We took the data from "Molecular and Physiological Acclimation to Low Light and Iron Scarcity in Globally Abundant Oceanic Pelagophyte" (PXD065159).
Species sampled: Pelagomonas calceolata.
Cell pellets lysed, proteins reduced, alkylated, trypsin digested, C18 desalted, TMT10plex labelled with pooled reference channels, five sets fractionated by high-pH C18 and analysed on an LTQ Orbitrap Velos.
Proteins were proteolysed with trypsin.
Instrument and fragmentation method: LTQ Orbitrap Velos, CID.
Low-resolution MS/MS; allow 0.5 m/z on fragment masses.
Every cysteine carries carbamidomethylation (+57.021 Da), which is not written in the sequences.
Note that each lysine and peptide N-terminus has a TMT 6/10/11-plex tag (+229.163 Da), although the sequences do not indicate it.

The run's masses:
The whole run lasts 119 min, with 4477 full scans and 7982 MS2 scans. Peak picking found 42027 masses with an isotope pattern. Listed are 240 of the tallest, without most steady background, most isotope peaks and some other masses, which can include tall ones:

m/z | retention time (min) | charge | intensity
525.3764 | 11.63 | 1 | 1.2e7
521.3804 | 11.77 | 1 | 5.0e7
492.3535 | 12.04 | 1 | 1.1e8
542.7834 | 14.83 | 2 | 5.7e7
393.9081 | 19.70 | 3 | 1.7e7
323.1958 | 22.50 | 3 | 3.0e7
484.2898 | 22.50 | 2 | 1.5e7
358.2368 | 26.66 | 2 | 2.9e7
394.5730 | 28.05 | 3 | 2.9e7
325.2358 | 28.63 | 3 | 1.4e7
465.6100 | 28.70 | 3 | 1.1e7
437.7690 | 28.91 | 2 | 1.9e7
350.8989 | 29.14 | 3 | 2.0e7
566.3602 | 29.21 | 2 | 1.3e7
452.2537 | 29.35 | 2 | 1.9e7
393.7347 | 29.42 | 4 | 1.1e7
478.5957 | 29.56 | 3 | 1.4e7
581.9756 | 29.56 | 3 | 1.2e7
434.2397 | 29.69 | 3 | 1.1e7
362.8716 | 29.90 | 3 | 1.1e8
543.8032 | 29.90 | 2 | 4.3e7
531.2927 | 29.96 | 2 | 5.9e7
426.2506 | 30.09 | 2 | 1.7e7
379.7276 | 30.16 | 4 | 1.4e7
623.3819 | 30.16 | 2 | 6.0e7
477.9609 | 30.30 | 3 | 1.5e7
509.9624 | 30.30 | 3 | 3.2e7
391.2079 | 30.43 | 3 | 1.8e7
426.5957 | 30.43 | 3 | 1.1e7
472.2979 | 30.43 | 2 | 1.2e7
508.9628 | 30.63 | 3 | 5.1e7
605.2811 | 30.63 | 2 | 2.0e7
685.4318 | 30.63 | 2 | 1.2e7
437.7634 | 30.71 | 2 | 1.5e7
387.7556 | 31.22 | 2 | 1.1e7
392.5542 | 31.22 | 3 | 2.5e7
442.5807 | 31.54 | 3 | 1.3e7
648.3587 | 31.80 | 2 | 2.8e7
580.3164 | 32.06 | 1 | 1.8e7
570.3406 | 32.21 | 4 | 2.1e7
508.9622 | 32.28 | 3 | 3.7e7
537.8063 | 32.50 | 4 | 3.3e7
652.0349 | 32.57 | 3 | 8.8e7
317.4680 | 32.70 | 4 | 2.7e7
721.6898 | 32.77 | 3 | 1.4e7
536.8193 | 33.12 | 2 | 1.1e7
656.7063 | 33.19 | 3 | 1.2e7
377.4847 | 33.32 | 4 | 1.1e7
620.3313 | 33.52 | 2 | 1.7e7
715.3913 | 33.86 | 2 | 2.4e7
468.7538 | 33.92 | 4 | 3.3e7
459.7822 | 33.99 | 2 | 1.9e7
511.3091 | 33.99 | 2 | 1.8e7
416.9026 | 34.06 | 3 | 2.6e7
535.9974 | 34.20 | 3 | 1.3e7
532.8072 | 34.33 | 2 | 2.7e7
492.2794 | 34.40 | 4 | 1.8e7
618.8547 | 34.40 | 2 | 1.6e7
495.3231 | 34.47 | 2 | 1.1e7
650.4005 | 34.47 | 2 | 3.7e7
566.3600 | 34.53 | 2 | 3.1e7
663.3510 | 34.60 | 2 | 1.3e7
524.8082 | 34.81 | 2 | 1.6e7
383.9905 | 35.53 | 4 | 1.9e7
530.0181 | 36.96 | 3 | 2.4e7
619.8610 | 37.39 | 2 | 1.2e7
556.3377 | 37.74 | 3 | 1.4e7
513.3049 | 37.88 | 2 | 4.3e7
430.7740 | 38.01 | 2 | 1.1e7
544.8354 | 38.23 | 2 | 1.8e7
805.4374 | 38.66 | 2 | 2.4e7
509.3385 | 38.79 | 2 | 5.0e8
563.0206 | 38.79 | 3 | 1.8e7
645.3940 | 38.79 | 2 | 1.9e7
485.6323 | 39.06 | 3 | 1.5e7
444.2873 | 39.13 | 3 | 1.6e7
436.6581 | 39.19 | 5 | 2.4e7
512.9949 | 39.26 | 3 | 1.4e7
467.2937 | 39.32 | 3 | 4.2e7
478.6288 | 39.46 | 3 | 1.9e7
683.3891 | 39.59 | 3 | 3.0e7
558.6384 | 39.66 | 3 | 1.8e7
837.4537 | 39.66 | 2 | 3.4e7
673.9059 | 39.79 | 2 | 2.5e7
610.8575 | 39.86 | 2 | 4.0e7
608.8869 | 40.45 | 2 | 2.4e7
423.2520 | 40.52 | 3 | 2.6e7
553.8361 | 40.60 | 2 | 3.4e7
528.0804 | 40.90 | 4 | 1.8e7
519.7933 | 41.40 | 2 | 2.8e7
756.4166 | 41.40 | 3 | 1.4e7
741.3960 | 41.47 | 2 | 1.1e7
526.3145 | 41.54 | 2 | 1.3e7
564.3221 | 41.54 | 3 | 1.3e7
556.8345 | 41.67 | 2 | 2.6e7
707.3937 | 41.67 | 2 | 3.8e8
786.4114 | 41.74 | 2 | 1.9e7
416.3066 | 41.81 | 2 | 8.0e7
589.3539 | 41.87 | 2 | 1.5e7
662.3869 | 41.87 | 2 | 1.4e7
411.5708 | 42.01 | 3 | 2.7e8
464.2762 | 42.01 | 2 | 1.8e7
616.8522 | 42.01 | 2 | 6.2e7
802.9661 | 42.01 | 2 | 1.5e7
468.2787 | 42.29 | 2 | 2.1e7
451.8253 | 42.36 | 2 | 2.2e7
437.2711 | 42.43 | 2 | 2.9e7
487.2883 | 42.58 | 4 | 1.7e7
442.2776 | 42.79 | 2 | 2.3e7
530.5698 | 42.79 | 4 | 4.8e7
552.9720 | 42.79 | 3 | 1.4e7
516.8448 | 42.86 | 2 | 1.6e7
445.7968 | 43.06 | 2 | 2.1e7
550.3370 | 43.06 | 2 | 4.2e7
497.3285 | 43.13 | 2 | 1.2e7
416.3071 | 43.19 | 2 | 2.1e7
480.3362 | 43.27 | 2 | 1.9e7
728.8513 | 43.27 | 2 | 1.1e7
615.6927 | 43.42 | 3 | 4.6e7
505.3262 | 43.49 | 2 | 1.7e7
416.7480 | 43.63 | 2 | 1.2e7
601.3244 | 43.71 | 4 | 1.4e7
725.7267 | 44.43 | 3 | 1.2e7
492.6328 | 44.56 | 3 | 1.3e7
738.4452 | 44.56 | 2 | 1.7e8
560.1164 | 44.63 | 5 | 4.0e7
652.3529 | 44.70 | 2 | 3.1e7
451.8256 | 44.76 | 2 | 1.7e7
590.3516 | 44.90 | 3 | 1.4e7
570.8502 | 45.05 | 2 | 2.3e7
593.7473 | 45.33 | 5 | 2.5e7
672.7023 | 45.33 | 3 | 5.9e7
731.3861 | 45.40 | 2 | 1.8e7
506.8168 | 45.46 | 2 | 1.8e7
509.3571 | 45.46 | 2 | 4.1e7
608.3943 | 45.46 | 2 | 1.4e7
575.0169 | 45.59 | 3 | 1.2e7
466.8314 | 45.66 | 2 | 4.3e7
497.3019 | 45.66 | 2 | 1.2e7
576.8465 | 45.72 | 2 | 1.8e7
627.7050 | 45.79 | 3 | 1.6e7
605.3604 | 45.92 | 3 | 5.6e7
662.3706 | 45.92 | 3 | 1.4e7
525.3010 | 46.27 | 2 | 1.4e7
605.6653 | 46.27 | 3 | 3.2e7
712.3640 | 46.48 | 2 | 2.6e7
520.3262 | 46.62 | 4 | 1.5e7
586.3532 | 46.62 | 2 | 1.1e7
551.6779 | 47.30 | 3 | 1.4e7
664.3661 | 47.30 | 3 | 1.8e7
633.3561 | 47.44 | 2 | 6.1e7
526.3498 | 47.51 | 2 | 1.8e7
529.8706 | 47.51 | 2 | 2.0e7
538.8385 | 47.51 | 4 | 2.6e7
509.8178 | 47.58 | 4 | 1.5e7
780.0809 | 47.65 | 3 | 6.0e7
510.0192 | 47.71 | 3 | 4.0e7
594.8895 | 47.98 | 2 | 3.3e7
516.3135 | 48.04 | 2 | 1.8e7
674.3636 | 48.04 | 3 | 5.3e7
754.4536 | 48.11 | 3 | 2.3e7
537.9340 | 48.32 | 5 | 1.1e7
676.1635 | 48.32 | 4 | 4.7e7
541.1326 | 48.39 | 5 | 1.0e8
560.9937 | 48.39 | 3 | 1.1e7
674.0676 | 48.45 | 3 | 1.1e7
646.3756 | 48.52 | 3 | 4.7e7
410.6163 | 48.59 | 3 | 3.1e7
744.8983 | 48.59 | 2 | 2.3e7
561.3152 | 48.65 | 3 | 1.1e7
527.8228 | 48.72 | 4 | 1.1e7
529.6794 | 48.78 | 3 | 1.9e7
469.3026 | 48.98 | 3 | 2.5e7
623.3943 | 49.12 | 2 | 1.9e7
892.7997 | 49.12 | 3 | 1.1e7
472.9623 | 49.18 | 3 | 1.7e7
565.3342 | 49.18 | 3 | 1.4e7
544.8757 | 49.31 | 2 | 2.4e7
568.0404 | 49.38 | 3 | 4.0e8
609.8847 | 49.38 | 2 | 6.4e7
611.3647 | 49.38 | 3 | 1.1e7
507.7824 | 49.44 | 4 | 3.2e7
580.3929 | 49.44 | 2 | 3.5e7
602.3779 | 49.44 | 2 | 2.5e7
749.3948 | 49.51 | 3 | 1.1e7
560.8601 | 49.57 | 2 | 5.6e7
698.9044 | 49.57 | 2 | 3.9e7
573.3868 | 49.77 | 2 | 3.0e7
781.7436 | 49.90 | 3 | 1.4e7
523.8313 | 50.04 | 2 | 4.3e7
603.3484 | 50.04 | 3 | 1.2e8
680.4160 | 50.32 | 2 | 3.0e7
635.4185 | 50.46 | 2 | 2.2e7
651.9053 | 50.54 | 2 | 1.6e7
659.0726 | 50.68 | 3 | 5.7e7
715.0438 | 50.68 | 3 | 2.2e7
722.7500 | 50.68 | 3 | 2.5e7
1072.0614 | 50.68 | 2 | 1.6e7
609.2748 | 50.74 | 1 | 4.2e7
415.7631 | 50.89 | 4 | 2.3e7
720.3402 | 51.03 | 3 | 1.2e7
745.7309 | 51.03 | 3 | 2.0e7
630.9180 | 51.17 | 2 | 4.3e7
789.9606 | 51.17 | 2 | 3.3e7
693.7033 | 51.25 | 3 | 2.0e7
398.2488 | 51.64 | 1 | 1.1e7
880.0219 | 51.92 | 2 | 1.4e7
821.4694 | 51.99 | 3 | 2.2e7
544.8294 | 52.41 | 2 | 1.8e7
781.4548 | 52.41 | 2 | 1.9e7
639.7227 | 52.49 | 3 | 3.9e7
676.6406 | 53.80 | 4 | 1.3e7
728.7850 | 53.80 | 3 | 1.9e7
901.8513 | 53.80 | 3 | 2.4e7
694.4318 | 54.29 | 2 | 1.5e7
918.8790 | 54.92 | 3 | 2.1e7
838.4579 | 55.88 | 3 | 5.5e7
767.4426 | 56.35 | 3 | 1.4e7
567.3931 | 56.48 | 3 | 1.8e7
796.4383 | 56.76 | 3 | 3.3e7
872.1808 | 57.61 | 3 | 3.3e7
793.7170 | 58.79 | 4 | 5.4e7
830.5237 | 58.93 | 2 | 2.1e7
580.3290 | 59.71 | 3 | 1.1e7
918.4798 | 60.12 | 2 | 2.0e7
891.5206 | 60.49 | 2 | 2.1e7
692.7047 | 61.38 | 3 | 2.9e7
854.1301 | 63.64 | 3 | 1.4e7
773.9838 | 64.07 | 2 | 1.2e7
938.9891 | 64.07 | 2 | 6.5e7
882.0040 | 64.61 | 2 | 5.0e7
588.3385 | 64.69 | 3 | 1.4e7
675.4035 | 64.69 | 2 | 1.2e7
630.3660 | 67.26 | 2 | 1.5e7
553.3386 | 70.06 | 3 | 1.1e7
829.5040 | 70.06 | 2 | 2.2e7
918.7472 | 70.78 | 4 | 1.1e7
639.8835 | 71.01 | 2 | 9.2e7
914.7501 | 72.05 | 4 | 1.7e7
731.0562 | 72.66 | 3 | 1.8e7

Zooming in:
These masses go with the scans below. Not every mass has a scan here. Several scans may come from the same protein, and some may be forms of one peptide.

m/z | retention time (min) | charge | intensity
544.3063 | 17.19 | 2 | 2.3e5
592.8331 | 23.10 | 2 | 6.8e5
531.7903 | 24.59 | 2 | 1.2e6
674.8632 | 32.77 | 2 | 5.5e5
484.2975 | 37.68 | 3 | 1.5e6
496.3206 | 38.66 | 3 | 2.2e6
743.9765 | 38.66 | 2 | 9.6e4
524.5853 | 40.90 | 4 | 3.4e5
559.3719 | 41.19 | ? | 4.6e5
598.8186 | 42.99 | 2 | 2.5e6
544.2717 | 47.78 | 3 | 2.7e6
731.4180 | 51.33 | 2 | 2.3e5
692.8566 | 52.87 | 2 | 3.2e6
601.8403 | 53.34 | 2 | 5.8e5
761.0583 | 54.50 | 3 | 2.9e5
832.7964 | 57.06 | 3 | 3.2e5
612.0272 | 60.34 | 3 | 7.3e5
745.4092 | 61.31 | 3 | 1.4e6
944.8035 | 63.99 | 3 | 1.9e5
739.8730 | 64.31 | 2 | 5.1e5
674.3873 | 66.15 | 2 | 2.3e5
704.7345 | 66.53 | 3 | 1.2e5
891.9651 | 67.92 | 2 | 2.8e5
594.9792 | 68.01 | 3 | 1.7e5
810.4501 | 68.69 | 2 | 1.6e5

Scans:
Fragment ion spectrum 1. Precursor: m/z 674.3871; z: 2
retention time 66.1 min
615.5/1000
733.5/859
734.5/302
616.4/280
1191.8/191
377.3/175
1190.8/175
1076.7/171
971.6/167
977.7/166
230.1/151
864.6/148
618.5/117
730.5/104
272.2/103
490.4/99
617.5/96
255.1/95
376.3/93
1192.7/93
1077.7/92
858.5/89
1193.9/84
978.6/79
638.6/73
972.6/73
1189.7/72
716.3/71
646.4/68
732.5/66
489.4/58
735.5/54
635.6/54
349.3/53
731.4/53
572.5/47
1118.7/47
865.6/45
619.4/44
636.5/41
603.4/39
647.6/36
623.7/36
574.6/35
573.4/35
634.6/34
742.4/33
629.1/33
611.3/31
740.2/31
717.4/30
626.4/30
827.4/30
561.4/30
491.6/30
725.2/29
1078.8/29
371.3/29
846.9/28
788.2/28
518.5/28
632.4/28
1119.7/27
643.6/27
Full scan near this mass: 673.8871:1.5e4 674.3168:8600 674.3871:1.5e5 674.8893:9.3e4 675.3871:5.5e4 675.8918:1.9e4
Ions assigned:
* 272.2 = y2+ +PR
* 371.3 = y3+ +V
* 615.5 = y5+ +ML
* 730.5 = y6+ +D
* 858.5 = y7+ +Q
* 971.6 = y8+ +L
* 377.3 = b1+ +F
* 490.4 = b2+ +L
* 618.5 = b3+ +Q
* 733.5 = b4+ +D
* 864.6 = b5+ +M
* 977.7 = b6+ +L
* 1076.7 = b7+ +V
* 349.3 = a1+
* 616.4 = y5+ M+1
* 619.4 = b3+ M+1
* 731.4 = y6+ M+1
* 734.5 = b4+ M+1
* 865.6 = b5+ M+1
* 972.6 = y8+ M+1
* 978.6 = b6+ M+1
* 1077.7 = b7+ M+1
Proposed peptides:
1. FLQDMLVPR (near certain)
Protein: Calmodulin (PECAL_4P26370, A0A8J2X0P9)

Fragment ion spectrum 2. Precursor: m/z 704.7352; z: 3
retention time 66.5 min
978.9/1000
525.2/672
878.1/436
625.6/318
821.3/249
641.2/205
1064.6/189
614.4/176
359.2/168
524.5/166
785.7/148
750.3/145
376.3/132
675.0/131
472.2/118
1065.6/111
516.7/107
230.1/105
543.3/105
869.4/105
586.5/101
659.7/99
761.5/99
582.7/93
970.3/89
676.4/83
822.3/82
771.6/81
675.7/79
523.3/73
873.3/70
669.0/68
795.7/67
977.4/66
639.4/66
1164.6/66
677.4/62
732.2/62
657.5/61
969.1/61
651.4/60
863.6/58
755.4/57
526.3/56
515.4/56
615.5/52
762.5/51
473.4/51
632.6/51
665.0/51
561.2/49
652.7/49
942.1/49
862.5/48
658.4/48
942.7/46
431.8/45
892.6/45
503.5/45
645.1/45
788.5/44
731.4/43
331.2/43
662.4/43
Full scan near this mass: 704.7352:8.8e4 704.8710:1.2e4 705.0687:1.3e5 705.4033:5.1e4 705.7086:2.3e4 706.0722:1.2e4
Ions assigned:
* 376.3 = y1+ +K
* 788.5 = y5+
* 525.2 = y7++ +FL
* 582.7 = y8++ +D
* 625.6 = y9++ +S
* 676.4 = y10++ +T
* 750.3 = y11++ +F
* 785.7 = y12++ +A
* 821.3 = y13++ +A
* 359.2 = b1+ +E
* 472.2 = b2+ +I
* 543.3 = b3+ +A
* 614.4 = b4+ +A
* 761.5 = b5+ +F
* 862.5 = b6+ +T
* 1064.6 = b8+ +SD
* 755.4 = b12++
* 657.5 = y4-NH3+
* 771.6 = y5-NH3+
* 331.2 = a1+
* 586.5 = y3-NH3+ or a4+
* 473.4 = b2+ M+1
* 615.5 = b4+ M+1
* 762.5 = b5+ M+1
* 1065.6 = b8+ M+1
Proposed peptides:
1. EIAAFTSDFLNAARK (near certain)
Protein: Calmodulin (PECAL_4P26370, A0A8J2X0P9)

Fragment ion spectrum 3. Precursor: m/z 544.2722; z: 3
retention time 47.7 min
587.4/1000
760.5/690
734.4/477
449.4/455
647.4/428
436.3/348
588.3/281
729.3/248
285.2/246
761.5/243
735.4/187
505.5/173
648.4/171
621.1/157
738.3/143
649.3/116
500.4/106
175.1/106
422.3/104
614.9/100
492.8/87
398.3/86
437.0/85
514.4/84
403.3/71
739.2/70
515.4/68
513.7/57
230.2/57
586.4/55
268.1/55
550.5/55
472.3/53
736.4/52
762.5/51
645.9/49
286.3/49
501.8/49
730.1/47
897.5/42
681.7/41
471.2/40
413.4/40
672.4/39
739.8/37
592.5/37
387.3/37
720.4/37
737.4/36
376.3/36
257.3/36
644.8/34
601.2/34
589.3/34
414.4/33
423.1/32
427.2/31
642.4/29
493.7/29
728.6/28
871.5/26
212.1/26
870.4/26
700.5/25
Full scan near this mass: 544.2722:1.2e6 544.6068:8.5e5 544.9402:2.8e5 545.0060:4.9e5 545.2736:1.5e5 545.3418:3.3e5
Ions assigned:
* 175.1 = y1+ +R
* 403.3 = y3+ +LD
* 647.4 = y5+ +DE
* 760.5 = y6+ +L
* 897.5 = y7+ +H
* 449.4 = y7++
* 472.3 = b3+ +GAN
* 587.4 = b4+ +D
* 734.4 = b5+ +F
* 871.5 = b6+ +H
* 436.3 = b6++
* 492.8 = b7++ +L
* 614.9 = b9++ +DE
* 729.3 = b11++ +LD
* 588.3 = b4+ M+1
* 648.4 = y5+ M+1
* 735.4 = b5+ M+1
* 761.5 = y6+ M+1
Proposed peptides:
1. GANDFHLDELDR (near certain)
Protein: T-complex protein 1 subunit alpha (PECAL_6P09820, A0A8J2X4R9)

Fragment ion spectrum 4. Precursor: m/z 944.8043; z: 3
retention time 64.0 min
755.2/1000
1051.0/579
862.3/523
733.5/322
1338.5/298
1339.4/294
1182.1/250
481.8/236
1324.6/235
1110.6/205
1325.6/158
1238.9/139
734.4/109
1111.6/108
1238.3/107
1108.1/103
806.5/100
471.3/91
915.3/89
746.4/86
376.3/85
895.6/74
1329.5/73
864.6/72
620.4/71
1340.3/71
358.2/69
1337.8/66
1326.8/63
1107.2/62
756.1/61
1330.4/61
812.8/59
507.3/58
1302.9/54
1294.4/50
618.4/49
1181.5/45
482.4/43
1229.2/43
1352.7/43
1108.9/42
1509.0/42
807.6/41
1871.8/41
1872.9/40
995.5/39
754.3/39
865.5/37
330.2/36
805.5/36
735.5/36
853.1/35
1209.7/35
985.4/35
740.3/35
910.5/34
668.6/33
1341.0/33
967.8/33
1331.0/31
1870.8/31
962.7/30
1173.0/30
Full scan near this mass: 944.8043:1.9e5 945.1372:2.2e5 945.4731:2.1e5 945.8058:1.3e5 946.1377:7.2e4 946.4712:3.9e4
Ions assigned:
* 376.3 = y1+ +K
* 507.3 = y2+ +M
* 620.4 = y3+ +I
* 806.5 = y5+ +GE
* 962.7 = y6+ +R
* 481.8 = y6++
* 755.2 = y12++
* 862.3 = y14++ +VD
* 1051.0 = y17++ +MMD
* 1108.1 = y18++ +D
* 1238.3 = y20++ +IF
* 358.2 = b1+ +Q
* 471.3 = b2+ +I
* 618.4 = b3+ +F
* 733.5 = b4+ +D
* 864.6 = b5+ +M
* 995.5 = b6+ +M
* 1110.6 = b7+ +D
* 1209.7 = b8+ +V
* 1324.6 = b9+ +D
* 1870.8 = b15+
* 1107.2 = b18++ +RGE
* 853.1 = y14-H2O++
* 910.5 = y15-H2O++
* 330.2 = a1+
* 734.4 = b4+ M+1
* 807.6 = y5+ M+1
* 865.5 = b5+ M+1
* 1111.6 = b7+ M+1
* 1325.6 = b9+ M+1
* 1871.8 = b15+ M+1
Proposed peptides:
1. QIFDMMDVDSSGSLDRGEIMK (near certain)
Protein: Calmodulin (PECAL_4P26370, A0A8J2X0P9)

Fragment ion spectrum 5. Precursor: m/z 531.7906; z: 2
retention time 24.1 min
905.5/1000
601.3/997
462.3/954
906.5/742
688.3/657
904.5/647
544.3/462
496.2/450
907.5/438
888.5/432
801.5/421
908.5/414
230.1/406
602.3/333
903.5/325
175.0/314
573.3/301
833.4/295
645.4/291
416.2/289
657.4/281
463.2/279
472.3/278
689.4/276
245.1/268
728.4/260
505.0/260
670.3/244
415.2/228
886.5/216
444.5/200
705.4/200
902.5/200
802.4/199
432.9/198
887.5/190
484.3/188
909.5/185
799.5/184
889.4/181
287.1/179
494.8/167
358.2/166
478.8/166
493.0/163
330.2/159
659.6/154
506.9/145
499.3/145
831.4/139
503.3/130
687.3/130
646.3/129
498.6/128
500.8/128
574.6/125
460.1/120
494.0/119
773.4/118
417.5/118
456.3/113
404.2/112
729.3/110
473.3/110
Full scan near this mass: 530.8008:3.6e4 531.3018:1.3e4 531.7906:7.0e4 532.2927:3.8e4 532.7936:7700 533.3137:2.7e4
Ions assigned:
* 175.0 = y1+ +R
* 462.3 = y4+ +SLS
* 705.4 = y7+ +GGE
* 358.2 = b2+ +GA
* 415.2 = b3+ +G
* 472.3 = b4+ +G
* 601.3 = b5+ +E
* 688.3 = b6+ +S
* 801.5 = b7+ +L
* 888.5 = b8+ +S
* 687.3 = y7-H2O+
* 670.3 = b6-H2O+
* 330.2 = a2+
* 463.2 = y4+ M+1
* 473.3 = b4+ M+1
* 602.3 = b5+ M+1
* 689.4 = b6+ M+1
* 802.4 = b7+ M+1
* 889.4 = b8+ M+1
Proposed peptides:
1. GAGGESLSR (near certain)
Protein: DUF2061 domain-containing protein (PCAL00307_LOCUS22340, A0A7S4A8I7)

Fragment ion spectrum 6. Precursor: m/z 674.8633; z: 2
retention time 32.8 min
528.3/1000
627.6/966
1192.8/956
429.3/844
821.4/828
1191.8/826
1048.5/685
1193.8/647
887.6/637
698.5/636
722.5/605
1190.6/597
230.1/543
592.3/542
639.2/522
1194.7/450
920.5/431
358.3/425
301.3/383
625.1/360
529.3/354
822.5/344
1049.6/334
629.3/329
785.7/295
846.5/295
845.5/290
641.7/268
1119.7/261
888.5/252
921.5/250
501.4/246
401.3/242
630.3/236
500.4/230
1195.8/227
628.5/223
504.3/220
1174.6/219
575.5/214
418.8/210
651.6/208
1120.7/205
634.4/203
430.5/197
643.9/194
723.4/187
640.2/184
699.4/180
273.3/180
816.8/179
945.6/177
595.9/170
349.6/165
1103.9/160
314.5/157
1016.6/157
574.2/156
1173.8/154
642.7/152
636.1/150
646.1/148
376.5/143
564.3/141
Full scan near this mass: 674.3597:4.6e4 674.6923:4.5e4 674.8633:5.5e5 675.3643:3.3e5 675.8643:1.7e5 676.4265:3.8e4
Ions assigned:
* 564.3 = y5+
* 722.5 = y7+ +AS
* 821.4 = y8+ +V
* 920.5 = y9+ +V
* 1048.5 = y11+ +GA
* 301.3 = b1+ +A
* 358.3 = b2+ +G
* 429.3 = b3+ +A
* 528.3 = b4+ +V
* 627.6 = b5+ +V
* 698.5 = b6+ +A
* 945.6 = b8+ +SC
* 1016.6 = b9+ +A
* 1174.6 = b11+ +SA
* 273.3 = a1+
* 401.3 = a3+
* 500.4 = a4+
* 430.5 = b3+ M+1
* 529.3 = b4+ M+1
* 628.5 = b5+ M+1
* 699.4 = b6+ M+1
* 723.4 = y7+ M+1
* 822.5 = y8+ M+1
* 921.5 = y9+ M+1
* 1049.6 = y11+ M+1
Proposed peptides:
1. AGAVVASCASAR (near certain)
Protein: Aminotransferase class I/classII large domain-containing protein (PECAL_4P02230, A0A8J2SRV4)

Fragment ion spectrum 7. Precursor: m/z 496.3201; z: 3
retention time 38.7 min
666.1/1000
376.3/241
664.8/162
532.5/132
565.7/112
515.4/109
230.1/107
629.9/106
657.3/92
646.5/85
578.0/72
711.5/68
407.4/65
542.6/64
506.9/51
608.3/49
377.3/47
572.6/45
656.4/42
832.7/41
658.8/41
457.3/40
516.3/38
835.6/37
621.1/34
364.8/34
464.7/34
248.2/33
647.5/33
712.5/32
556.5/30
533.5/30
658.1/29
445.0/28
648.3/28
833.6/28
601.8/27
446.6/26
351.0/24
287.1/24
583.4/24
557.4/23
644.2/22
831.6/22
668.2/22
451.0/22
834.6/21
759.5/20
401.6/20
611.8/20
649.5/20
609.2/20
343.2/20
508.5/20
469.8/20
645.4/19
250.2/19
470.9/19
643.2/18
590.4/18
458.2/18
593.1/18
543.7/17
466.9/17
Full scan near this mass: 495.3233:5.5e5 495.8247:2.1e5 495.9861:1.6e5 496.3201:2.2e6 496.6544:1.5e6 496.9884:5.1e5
Ions assigned:
* 376.3 = y1+ +K
* 532.5 = y3+ +GV
* 646.5 = y4+ +N
* 759.5 = y5+ +L
* 515.4 = y3-NH3+
* 377.3 = y1+ M+1
* 516.3 = y3-NH3+ M+1
* 533.5 = y3+ M+1
* 647.5 = y4+ M+1
Proposed peptides:
1. LRTQLNGVK (near certain)
Protein: 30S ribosomal protein S2, chloroplastic (PCAL00307_LOCUS2043, A0A7S4E367)

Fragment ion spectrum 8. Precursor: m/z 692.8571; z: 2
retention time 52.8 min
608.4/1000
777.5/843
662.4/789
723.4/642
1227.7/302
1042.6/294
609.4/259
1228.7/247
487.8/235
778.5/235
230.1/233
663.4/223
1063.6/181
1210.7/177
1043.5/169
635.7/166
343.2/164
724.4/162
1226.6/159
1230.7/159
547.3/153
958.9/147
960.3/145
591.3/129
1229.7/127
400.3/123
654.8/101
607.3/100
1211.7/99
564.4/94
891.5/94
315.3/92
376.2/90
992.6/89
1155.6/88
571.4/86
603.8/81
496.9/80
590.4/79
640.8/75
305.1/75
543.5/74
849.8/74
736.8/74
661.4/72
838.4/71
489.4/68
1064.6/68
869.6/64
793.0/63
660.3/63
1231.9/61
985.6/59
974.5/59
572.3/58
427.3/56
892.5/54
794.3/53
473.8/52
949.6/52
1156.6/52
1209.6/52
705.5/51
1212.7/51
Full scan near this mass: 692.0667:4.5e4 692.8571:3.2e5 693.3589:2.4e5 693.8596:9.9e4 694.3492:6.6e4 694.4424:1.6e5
Ions assigned:
* 608.4 = y5+
* 723.4 = y6+ +D
* 838.4 = y7+ +D
* 985.6 = y8+ +F
* 1042.6 = y9+ +G
* 343.2 = b1+ +L
* 400.3 = b2+ +G
* 547.3 = b3+ +F
* 662.4 = b4+ +D
* 777.5 = b5+ +D
* 891.5 = b6+ +N
* 992.6 = b7+ +T
* 1063.6 = b8+ +A
* 1210.7 = b9+ +F
* 376.2 = y3-NH3+
* 590.4 = y5-H2O+
* 591.3 = y5-NH3+
* 705.5 = y6-H2O+
* 974.5 = b7-H2O+
* 315.3 = a1+
* 609.4 = y5+ M+1
* 663.4 = b4+ M+1
* 724.4 = y6+ M+1
* 778.5 = b5+ M+1
* 892.5 = b6+ M+1
* 1043.5 = y9+ M+1
* 1064.6 = b8+ M+1
* 1211.7 = b9+ M+1
Proposed peptides:
1. LGFDDNTAFR (near certain)
Protein: Succinate--CoA ligase [ADP-forming] subunit beta, mitochondrial (PECAL_6P07650, A0A8J2T0X3)

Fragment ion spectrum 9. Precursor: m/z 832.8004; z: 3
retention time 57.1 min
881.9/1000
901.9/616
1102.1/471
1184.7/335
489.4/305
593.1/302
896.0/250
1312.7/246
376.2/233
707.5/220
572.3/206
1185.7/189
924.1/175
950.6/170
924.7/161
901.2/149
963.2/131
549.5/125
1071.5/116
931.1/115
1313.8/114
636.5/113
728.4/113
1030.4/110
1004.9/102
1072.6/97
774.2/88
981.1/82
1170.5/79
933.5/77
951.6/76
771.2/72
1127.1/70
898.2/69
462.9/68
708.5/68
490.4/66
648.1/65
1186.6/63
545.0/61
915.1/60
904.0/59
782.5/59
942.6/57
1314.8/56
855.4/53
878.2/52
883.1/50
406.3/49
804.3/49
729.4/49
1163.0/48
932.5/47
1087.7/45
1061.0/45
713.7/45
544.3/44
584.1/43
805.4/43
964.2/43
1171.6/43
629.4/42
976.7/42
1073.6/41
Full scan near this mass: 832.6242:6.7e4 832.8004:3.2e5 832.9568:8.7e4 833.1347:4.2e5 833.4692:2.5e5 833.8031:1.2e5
Ions assigned:
* 376.2 = y1+ +K
* 489.4 = y2+ +L
* 636.5 = y3+ +F
* 707.5 = y4+ +A
* 950.6 = y6+ +QD
* 1087.7 = y7+ +H
* 963.2 = y15++
* 572.3 = b3+ +LND
* 629.4 = b4+ +G
* 728.4 = b5+ +V
* 942.6 = b7+ +TI
* 1071.5 = b8+ +E
* 593.1 = b9++ +L
* 774.2 = b12++ +QPH
* 931.1 = b15++ +QDA
* 1004.9 = b16++ +F
* 932.5 = y6-H2O+
* 933.5 = y6-NH3+
* 1184.7 = y8+ or b9+
* 1312.7 = y9+ or b10+
* 490.4 = y2+ M+1
* 708.5 = y4+ M+1
* 729.4 = b5+ M+1
* 951.6 = y6+ M+1
* 1072.6 = b8+ M+1
Proposed peptides:
1. LNDGVTIELQPHQDAFLK (near certain)
Protein: DUF4116 domain-containing protein (PECAL_5P21700, A0A8J2T1B5)

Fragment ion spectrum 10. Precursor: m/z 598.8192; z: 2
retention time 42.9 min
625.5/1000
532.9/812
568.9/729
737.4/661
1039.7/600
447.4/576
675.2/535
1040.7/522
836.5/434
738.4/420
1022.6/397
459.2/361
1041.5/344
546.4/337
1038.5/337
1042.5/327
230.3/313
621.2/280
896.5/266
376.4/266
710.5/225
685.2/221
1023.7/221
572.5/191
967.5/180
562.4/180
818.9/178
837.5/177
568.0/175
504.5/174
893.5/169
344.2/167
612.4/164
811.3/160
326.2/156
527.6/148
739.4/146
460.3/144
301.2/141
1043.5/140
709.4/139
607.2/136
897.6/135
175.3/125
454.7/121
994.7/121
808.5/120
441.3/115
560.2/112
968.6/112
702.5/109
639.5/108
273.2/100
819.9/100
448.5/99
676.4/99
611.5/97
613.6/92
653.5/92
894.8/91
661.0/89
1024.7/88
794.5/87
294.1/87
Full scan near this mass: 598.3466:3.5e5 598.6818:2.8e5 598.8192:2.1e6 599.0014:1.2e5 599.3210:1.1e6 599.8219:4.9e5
Ions assigned:
* 175.3 = y1+ +R
* 460.3 = y4+ +VGE
* 738.4 = y6+ +MF
* 896.5 = y8+ +GT
* 301.2 = b1+ +A
* 737.4 = b5+
* 836.5 = b6+ +V
* 893.5 = b7+ +G
* 1022.6 = b8+ +E
* 344.2 = y3-NH3+
* 441.3 = b3-H2O+
* 273.2 = a1+
* 562.4 = a4+
* 709.4 = a5+
* 808.5 = a6+
* 739.4 = y6+ M+1
* 837.5 = b6+ M+1
* 897.6 = y8+ M+1
* 1023.7 = b8+ M+1
Proposed peptides:
1. AGTMFVGER (near certain)
Protein: DUF2061 domain-containing protein (PCAL00307_LOCUS22340, A0A7S4A8I7)

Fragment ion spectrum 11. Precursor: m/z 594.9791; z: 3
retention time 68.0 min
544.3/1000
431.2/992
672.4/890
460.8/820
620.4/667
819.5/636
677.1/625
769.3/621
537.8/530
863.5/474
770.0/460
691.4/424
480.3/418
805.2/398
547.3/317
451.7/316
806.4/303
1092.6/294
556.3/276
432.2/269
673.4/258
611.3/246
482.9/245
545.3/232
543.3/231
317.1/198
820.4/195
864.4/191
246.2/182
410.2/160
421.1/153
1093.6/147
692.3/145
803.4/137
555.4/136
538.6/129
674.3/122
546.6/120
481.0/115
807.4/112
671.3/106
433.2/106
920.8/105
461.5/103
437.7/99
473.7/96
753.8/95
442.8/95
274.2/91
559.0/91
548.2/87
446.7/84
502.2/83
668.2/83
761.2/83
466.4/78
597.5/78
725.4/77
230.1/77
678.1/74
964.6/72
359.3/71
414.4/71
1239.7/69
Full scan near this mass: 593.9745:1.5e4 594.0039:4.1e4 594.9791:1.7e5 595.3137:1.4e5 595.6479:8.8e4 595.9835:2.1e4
Ions assigned:
* 246.2 = y2+ +AR
* 317.1 = y3+ +A
* 431.2 = y4+ +N
* 544.3 = y5+ +L
* 691.4 = y6+ +F
* 863.5 = y8+ +GD
* 964.6 = y9+ +T
* 482.9 = y9++
* 556.3 = y10++ +F
* 359.3 = b1+ +E
* 543.3 = b3+ +IA
* 672.4 = b4+ +E
* 819.5 = b5+ +F
* 1092.6 = b8+ +TGD
* 546.6 = b8++
* 1239.7 = b9+ +F
* 620.4 = b9++
* 677.1 = b10++ +L
* 769.3 = b12++ +NA
* 805.2 = b13++ +A
* 480.3 = b7-H2O++
* 537.8 = b8-H2O++
* 611.3 = b9-H2O++
* 545.3 = y5+ M+1
* 692.3 = y6+ M+1
* 820.4 = b5+ M+1
* 864.4 = y8+ M+1
* 1093.6 = b8+ M+1
Proposed peptides:
1. EIAEFTGDFLNAAR (near certain)
Protein: Calmodulin (PECAL_4P26370, A0A8J2X0P9)

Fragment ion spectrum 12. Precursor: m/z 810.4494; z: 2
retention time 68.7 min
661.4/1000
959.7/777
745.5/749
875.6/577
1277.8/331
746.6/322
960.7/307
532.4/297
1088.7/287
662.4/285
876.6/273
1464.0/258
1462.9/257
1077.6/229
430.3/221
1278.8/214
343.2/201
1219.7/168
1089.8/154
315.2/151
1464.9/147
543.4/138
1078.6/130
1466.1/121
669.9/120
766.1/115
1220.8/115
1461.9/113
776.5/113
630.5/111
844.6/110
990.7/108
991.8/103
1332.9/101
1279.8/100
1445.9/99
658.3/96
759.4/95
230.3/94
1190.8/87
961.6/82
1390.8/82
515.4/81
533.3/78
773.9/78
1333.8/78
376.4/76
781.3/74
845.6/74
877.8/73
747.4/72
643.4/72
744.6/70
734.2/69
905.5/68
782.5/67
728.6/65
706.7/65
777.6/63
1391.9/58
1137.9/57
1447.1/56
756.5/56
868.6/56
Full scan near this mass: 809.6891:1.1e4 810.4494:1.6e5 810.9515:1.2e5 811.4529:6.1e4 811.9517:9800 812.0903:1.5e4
Ions assigned:
* 532.4 = y4+
* 661.4 = y5+ +E
* 776.5 = y6+ +D
* 875.6 = y7+ +V
* 990.7 = y8+ +D
* 1077.6 = y9+ +S
* 1190.8 = y10+ +L
* 1277.8 = y11+ +S
* 343.2 = b1+ +L
* 430.3 = b2+ +S
* 543.4 = b3+ +L
* 630.5 = b4+ +S
* 745.5 = b5+ +D
* 844.6 = b6+ +V
* 959.7 = b7+ +D
* 1088.7 = b8+ +E
* 1219.7 = b9+ +M
* 1332.9 = b10+ +I
* 1445.9 = b11+ +I
* 643.4 = y5-H2O+
* 759.4 = y6-NH3+
* 315.2 = a1+
* 515.4 = y4-NH3+ or a3+
* 533.3 = y4+ M+1
* 662.4 = y5+ M+1
* 746.6 = b5+ M+1
* 777.6 = y6+ M+1
* 845.6 = b6+ M+1
* 876.6 = y7+ M+1
* 960.7 = b7+ M+1
* 1078.6 = y9+ M+1
* 1089.8 = b8+ M+1
* 1220.8 = b9+ M+1
* 1278.8 = y11+ M+1
* 1333.8 = b10+ M+1
* 1447.1 = b11+ M+1
Proposed peptides:
1. LSLSDVDEMIIR (near certain)
Protein: Calmodulin (PECAL_4P26370, A0A8J2X0P9)

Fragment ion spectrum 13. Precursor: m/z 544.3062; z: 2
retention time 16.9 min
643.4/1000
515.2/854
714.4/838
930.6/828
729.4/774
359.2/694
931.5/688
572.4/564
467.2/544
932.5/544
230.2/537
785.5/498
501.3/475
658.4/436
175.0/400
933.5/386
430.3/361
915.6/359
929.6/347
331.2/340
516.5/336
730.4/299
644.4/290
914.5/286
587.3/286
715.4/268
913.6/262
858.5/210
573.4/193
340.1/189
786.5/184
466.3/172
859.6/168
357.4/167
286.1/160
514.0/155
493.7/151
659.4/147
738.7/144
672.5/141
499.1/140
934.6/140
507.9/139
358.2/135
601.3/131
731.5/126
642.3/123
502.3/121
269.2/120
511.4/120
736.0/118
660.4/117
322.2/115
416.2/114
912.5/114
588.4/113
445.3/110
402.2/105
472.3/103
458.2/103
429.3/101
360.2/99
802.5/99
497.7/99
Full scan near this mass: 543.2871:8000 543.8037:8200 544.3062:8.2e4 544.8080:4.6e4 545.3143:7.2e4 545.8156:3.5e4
Ions assigned:
* 175.0 = y1+ +R
* 445.3 = y4+ +AAQ
* 587.3 = y6+ +AA
* 658.4 = y7+ +A
* 729.4 = y8+ +A
* 359.2 = b1+ +E
* 430.3 = b2+ +A
* 501.3 = b3+ +A
* 572.4 = b4+ +A
* 643.4 = b5+ +A
* 714.4 = b6+ +A
* 785.5 = b7+ +A
* 913.6 = b8+ +Q
* 286.1 = y2-NH3+
* 331.2 = a1+
* 402.2 = a2+
* 360.2 = b1+ M+1
* 502.3 = b3+ M+1
* 573.4 = b4+ M+1
* 588.4 = y6+ M+1
* 644.4 = b5+ M+1
* 659.4 = y7+ M+1
* 715.4 = b6+ M+1
* 730.4 = y8+ M+1
* 786.5 = b7+ M+1
Proposed peptides:
1. EAAAAAAQR (near certain)
Protein: Calmodulin (PECAL_4P26370, A0A8J2X0P9)

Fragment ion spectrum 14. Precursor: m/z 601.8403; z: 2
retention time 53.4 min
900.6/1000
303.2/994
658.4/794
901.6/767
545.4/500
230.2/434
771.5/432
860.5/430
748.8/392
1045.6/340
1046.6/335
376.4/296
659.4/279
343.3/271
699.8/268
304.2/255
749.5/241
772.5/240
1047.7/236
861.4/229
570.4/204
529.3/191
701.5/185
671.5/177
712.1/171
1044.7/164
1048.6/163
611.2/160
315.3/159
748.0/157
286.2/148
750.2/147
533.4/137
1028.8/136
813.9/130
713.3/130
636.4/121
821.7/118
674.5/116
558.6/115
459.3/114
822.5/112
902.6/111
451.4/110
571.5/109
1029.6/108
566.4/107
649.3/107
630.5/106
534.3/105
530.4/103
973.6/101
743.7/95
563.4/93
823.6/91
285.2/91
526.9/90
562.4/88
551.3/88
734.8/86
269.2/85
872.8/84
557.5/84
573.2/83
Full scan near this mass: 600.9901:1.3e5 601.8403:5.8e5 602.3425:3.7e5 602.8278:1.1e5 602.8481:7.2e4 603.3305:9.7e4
Ions assigned:
* 303.2 = y2+ +QR
* 545.4 = y4+ +IE
* 674.5 = y5+ +E
* 860.5 = y6+ +W
* 343.3 = b1+ +L
* 529.3 = b2+ +W
* 658.4 = b3+ +E
* 771.5 = b4+ +I
* 900.6 = b5+ +E
* 285.2 = y2-H2O+
* 315.3 = a1+
* 630.5 = a3+
* 659.4 = b3+ M+1
* 772.5 = b4+ M+1
* 861.4 = y6+ M+1
Proposed peptides:
1. LWEIEQR (very likely)
Protein: Uncharacterized protein (PCAL00307_LOCUS18078, A0A7S4A3V6)

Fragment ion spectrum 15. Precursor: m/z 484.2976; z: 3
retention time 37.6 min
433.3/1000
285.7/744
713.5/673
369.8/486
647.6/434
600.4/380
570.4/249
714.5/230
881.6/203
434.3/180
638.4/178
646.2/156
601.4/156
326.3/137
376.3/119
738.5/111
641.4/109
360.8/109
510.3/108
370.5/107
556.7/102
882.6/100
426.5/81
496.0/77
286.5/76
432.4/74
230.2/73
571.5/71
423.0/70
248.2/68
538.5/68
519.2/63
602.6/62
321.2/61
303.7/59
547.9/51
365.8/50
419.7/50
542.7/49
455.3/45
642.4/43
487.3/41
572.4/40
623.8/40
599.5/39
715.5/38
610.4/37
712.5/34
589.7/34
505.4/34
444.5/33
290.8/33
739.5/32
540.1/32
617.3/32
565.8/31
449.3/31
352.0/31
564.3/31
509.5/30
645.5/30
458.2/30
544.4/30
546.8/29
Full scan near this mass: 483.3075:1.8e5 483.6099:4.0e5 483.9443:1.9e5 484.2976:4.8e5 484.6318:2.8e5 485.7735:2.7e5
Ions assigned:
* 376.3 = y1+ +K
* 433.3 = y2+ +G
* 570.4 = y3+ +H
* 285.7 = y3++
* 641.4 = y4+ +A
* 738.5 = y5+ +P
* 369.8 = y5++
* 426.5 = y6++ +L
* 546.8 = y9++ +AGL
* 487.3 = b3+ +EAG
* 600.4 = b4+ +L
* 713.5 = b5+ +L
* 881.6 = b7+ +PA
* 510.3 = b8++ +H
* 434.3 = y2+ M+1
* 571.5 = y3+ M+1
* 601.4 = b4+ M+1
* 642.4 = y4+ M+1
* 714.5 = b5+ M+1
* 739.5 = y5+ M+1
* 882.6 = b7+ M+1
Proposed peptides:
1. EAGLLPAHGK (near certain)
Protein: UDP-galactopyranose mutase C-terminal domain-containing protein (PECAL_1P22570, A0A8J2WXR1)

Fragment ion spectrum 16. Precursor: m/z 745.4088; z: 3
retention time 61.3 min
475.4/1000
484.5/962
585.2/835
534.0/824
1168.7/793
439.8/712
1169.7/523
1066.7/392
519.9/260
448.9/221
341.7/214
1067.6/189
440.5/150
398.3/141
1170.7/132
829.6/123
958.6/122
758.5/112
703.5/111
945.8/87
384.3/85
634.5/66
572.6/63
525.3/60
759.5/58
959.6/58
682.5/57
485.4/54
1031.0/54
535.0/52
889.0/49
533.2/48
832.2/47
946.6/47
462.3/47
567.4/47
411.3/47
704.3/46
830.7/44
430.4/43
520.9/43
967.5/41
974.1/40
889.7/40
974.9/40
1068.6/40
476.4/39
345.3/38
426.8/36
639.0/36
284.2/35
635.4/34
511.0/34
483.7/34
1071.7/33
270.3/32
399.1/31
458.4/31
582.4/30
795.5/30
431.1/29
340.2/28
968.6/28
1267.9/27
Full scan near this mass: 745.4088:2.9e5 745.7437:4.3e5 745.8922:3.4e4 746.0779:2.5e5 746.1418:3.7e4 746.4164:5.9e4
Ions assigned:
* 345.3 = y3+ +GLR
* 458.4 = y4+ +I
* 758.5 = y6+ +WN
* 829.6 = y7+ +A
* 958.6 = y8+ +E
* 1071.7 = y9+ +I
* 1168.7 = y10+ +P
* 585.2 = y10++
* 1267.9 = y11+ +V
* 634.5 = y11++
* 430.4 = b2+ +EA
* 567.4 = b3+ +H
* 284.2 = b3++
* 682.5 = b4+ +D
* 341.7 = b4++
* 795.5 = b5+ +I
* 398.3 = b5++
* 448.9 = b6++ +T
* 967.5 = b7+ +A
* 484.5 = b7++
* 1066.7 = b8+ +V
* 534.0 = b8++
* 582.4 = b9++ +P
* 639.0 = b10++ +I
* 703.5 = b11++ +E
* 832.2 = b13++ +AW
* 889.0 = b14++ +N
* 945.8 = b15++ +I
* 974.1 = b16++ +G
* 270.3 = y2-H2O+
* 440.5 = y4-H2O+
* 759.5 = y6+ M+1
* 830.7 = y7+ M+1
* 959.6 = y8+ M+1
* 968.6 = b7+ M+1
* 1067.6 = b8+ M+1
* 1169.7 = y10+ M+1
Proposed peptides:
1. EAHDITAVPIEAWNIGLR (near certain)
Protein: Aspartokinase (PCAL00307_LOCUS17379, A0A7S4A302)

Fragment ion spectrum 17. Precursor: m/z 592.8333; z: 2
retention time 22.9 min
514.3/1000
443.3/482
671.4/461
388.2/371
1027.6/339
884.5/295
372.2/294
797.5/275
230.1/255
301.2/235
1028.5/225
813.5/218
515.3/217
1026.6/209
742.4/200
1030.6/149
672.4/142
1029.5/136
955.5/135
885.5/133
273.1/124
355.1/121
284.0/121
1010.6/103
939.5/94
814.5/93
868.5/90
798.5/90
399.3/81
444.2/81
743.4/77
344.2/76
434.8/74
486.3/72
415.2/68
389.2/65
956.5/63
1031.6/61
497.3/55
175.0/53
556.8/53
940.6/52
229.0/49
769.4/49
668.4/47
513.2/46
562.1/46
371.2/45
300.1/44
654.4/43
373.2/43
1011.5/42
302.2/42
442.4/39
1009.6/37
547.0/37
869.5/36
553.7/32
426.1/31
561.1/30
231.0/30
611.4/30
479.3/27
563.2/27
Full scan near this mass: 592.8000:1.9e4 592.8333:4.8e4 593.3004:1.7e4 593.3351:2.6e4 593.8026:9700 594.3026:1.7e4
Ions assigned:
* 175.0 = y1+ +R
* 388.2 = y4+ +AAA
* 671.4 = y7+ +PGE
* 742.4 = y8+ +A
* 813.5 = y9+ +A
* 884.5 = y10+ +A
* 301.2 = b1+ +A
* 372.2 = b2+ +A
* 443.3 = b3+ +A
* 514.3 = b4+ +A
* 611.4 = b5+ +P
* 668.4 = b6+ +G
* 797.5 = b7+ +E
* 868.5 = b8+ +A
* 939.5 = b9+ +A
* 1010.6 = b10+ +A
* 300.1 = y3-NH3+
* 371.2 = y4-NH3+
* 654.4 = y7-NH3+
* 273.1 = a1+
* 344.2 = a2+
* 415.2 = a3+
* 486.3 = a4+
* 769.4 = a7+
* 373.2 = b2+ M+1
* 389.2 = y4+ M+1
* 444.2 = b3+ M+1
* 515.3 = b4+ M+1
* 672.4 = y7+ M+1
* 743.4 = y8+ M+1
* 798.5 = b7+ M+1
* 814.5 = y9+ M+1
* 869.5 = b8+ M+1
* 885.5 = y10+ M+1
* 940.6 = b9+ M+1
* 1011.5 = b10+ M+1
Proposed peptides:
1. AAAAPGEAAAR (near certain)
Protein: Uncharacterized protein (PECAL_2P01540, A0A8J2S9Q8)

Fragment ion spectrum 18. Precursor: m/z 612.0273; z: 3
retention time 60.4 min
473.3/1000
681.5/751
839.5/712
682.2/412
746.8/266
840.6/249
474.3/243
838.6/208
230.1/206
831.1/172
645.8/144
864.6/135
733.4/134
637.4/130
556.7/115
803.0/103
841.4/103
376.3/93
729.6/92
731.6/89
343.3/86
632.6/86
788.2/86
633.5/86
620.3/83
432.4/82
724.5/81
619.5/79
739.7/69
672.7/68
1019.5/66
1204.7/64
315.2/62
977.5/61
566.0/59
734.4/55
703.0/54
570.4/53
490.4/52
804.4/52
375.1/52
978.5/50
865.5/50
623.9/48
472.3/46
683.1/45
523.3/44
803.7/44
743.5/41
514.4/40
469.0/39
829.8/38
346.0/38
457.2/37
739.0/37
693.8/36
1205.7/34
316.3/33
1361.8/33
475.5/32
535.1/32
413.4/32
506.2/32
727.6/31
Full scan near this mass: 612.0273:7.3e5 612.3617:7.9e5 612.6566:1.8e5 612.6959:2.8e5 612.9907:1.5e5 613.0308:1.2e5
Ions assigned:
* 376.3 = y1+ +K
* 473.3 = y2+ +P
* 746.8 = y10++
* 343.3 = b1+ +I
* 490.4 = b2+ +F
* 619.5 = b3+ +E
* 733.4 = b4+ +N
* 864.6 = b5+ +M
* 977.5 = b6+ +L
* 623.9 = b8++ +LR
* 1361.8 = b9+ +D
* 681.5 = b9++
* 570.4 = y3-H2O+
* 839.5 = y5-H2O+
* 472.3 = b2-H2O+
* 315.2 = a1+
* 474.3 = y2+ M+1
* 734.4 = b4+ M+1
* 840.6 = y5-H2O+ M+1
* 865.5 = b5+ M+1
Proposed peptides:
1. IFENMLLRDPK (near certain)
Protein: UDP-galactopyranose mutase C-terminal domain-containing protein (PECAL_1P22570, A0A8J2WXR1)

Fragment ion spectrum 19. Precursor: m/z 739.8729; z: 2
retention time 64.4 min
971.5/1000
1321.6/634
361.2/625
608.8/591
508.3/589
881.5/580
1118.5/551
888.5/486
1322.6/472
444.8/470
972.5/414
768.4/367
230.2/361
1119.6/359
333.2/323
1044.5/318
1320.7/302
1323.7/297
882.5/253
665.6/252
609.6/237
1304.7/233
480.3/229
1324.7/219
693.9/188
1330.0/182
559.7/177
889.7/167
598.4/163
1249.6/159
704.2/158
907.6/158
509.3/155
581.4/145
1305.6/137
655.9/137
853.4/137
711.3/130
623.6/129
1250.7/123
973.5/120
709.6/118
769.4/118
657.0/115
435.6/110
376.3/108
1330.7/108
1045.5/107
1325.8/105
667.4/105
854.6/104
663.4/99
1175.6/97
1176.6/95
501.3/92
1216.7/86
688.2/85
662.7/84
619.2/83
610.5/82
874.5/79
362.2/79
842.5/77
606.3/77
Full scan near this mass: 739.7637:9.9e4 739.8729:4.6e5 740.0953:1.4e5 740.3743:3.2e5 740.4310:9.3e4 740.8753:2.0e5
Ions assigned:
* 711.3 = y5+
* 874.5 = y6+ +Y
* 971.5 = y7+ +P
* 1118.5 = y8+ +F
* 559.7 = y8++
* 361.2 = b1+ +M
* 508.3 = b2+ +F
* 768.4 = b4+ +PY
* 881.5 = b5+ +I
* 1044.5 = b6+ +Y
* 1175.6 = b7+ +M
* 1304.7 = b8+ +E
* 333.2 = a1+
* 480.3 = a2+
* 362.2 = b1+ M+1
* 509.3 = b2+ M+1
* 769.4 = b4+ M+1
* 882.5 = b5+ M+1
* 972.5 = y7+ M+1
* 1045.5 = b6+ M+1
* 1119.6 = y8+ M+1
* 1305.6 = b8+ M+1
Proposed peptides:
1. MFPYIYMER (near certain)
Protein: 30S ribosomal protein S2, chloroplastic (PCAL00307_LOCUS2043, A0A7S4E367)

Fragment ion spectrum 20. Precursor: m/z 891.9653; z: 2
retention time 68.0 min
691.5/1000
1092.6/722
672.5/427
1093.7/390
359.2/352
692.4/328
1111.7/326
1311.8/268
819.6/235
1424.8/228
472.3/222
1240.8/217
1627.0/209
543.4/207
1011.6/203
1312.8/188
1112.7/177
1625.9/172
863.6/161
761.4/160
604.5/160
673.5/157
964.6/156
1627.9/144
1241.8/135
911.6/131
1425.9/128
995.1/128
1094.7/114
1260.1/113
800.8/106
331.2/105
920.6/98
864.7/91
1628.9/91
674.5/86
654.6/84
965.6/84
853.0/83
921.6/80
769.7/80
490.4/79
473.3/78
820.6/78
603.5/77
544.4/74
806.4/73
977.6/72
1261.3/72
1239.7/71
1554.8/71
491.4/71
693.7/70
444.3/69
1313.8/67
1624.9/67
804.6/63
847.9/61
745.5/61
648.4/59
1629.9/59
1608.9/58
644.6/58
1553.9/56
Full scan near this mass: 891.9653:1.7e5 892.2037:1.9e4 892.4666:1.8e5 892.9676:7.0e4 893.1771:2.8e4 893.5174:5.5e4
Same neutral mass as scan 11, at another charge and at about the same time. Recurring here: scan 11's b4+, b5+, b8+, b9+, y5+, y6+, y8+ and y9+.
Ions assigned:
* 544.4 = y5+
* 691.5 = y6+ +F
* 806.4 = y7+ +D
* 863.6 = y8+ +G
* 964.6 = y9+ +T
* 1111.7 = y10+ +F
* 1240.8 = y11+ +E
* 1311.8 = y12+ +A
* 1424.8 = y13+ +I
* 359.2 = b1+ +E
* 472.3 = b2+ +I
* 543.4 = b3+ +A
* 672.5 = b4+ +E
* 819.6 = b5+ +F
* 920.6 = b6+ +T
* 977.6 = b7+ +G
* 1092.6 = b8+ +D
* 1239.7 = b9+ +F
* 1608.9 = b13+
* 654.6 = b4-H2O+
* 331.2 = a1+
* 444.3 = a2+
* 644.6 = a4+
* 473.3 = b2+ M+1
* 692.4 = y6+ M+1
* 820.6 = b5+ M+1
* 864.7 = y8+ M+1
* 965.6 = y9+ M+1
* 1093.7 = b8+ M+1
* 1112.7 = y10+ M+1
* 1241.8 = y11+ M+1
* 1312.8 = y12+ M+1
* 1425.9 = y13+ M+1
Proposed peptides:
1. EIAEFTGDFLNAAR (near certain)
Protein: Calmodulin (PECAL_4P26370, A0A8J2X0P9)

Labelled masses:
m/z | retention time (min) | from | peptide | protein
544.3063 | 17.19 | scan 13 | EAAAAAAQR | Calmodulin (A0A8J2X0P9)
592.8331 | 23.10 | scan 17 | AAAAPGEAAAR | Uncharacterized protein (A0A8J2S9Q8)
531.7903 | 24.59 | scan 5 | GAGGESLSR | DUF2061 domain-containing protein (A0A7S4A8I7)
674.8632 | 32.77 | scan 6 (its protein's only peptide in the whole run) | AGAVVASCASAR | Aminotransferase class I/classII large domain-containing protein (A0A8J2SRV4) (rests on one peptide)
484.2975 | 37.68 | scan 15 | EAGLLPAHGK | UDP-galactopyranose mutase C-terminal domain-containing protein (A0A8J2WXR1)
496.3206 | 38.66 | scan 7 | LRTQLNGVK | 30S ribosomal protein S2, chloroplastic (A0A7S4E367)
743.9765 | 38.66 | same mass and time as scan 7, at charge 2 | LRTQLNGVK | 30S ribosomal protein S2, chloroplastic (A0A7S4E367)
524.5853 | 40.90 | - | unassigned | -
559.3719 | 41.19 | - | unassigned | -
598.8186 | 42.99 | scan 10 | AGTMFVGER | DUF2061 domain-containing protein (A0A7S4A8I7)
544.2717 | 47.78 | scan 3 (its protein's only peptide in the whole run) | GANDFHLDELDR | T-complex protein 1 subunit alpha (A0A8J2X4R9) (rests on one peptide)
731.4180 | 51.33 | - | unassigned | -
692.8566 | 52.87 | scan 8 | LGFDDNTAFR | Succinate--CoA ligase [ADP-forming] subunit beta, mitochondrial (A0A8J2T0X3)
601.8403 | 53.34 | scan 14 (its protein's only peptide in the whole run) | LWEIEQR | Uncharacterized protein (A0A7S4A3V6) (rests on one peptide)
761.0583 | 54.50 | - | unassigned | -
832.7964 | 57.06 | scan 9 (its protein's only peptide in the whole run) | LNDGVTIELQPHQDAFLK | DUF4116 domain-containing protein (A0A8J2T1B5) (rests on one peptide)
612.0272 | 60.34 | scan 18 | IFENMLLRDPK | UDP-galactopyranose mutase C-terminal domain-containing protein (A0A8J2WXR1)
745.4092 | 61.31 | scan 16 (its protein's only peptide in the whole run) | EAHDITAVPIEAWNIGLR | Aspartokinase (A0A7S4A302) (rests on one peptide)
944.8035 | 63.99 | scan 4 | QIFDMMDVDSSGSLDRGEIMK | Calmodulin (A0A8J2X0P9)
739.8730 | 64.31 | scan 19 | MFPYIYMER | 30S ribosomal protein S2, chloroplastic (A0A7S4E367)
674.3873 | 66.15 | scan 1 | FLQDMLVPR | Calmodulin (A0A8J2X0P9)
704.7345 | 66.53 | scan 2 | EIAAFTSDFLNAARK | Calmodulin (A0A8J2X0P9)
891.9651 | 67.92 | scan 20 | EIAEFTGDFLNAAR | Calmodulin (A0A8J2X0P9)
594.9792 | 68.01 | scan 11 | EIAEFTGDFLNAAR | Calmodulin (A0A8J2X0P9)
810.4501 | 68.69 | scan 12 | LSLSDVDEMIIR | Calmodulin (A0A8J2X0P9)

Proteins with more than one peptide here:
- Scans 1, 2, 4, 11, 12, 13 and 20: 6 peptides of Calmodulin (PECAL_4P26370, A0A8J2X0P9). These scans cover residues 17-28, 2286-2300, 4373-4386, 6441-6449, 6962-6982 and 7723-7731 of its 8594 residues.
- Scans 5 and 10: 2 peptides of DUF2061 domain-containing protein (PCAL00307_LOCUS22340, A0A7S4A8I7). These scans cover residues 77-85 and 95-103 of its 172 residues.
- Scans 7 and 19: 2 peptides of 30S ribosomal protein S2, chloroplastic (PCAL00307_LOCUS2043, A0A7S4E367). These scans cover residues 32-40 and 148-156 of its 191 residues.
- Scans 15 and 18: 2 peptides of UDP-galactopyranose mutase C-terminal domain-containing protein (PECAL_1P22570, A0A8J2WXR1). These scans cover residues 277-287 and 301-310 of its 477 residues.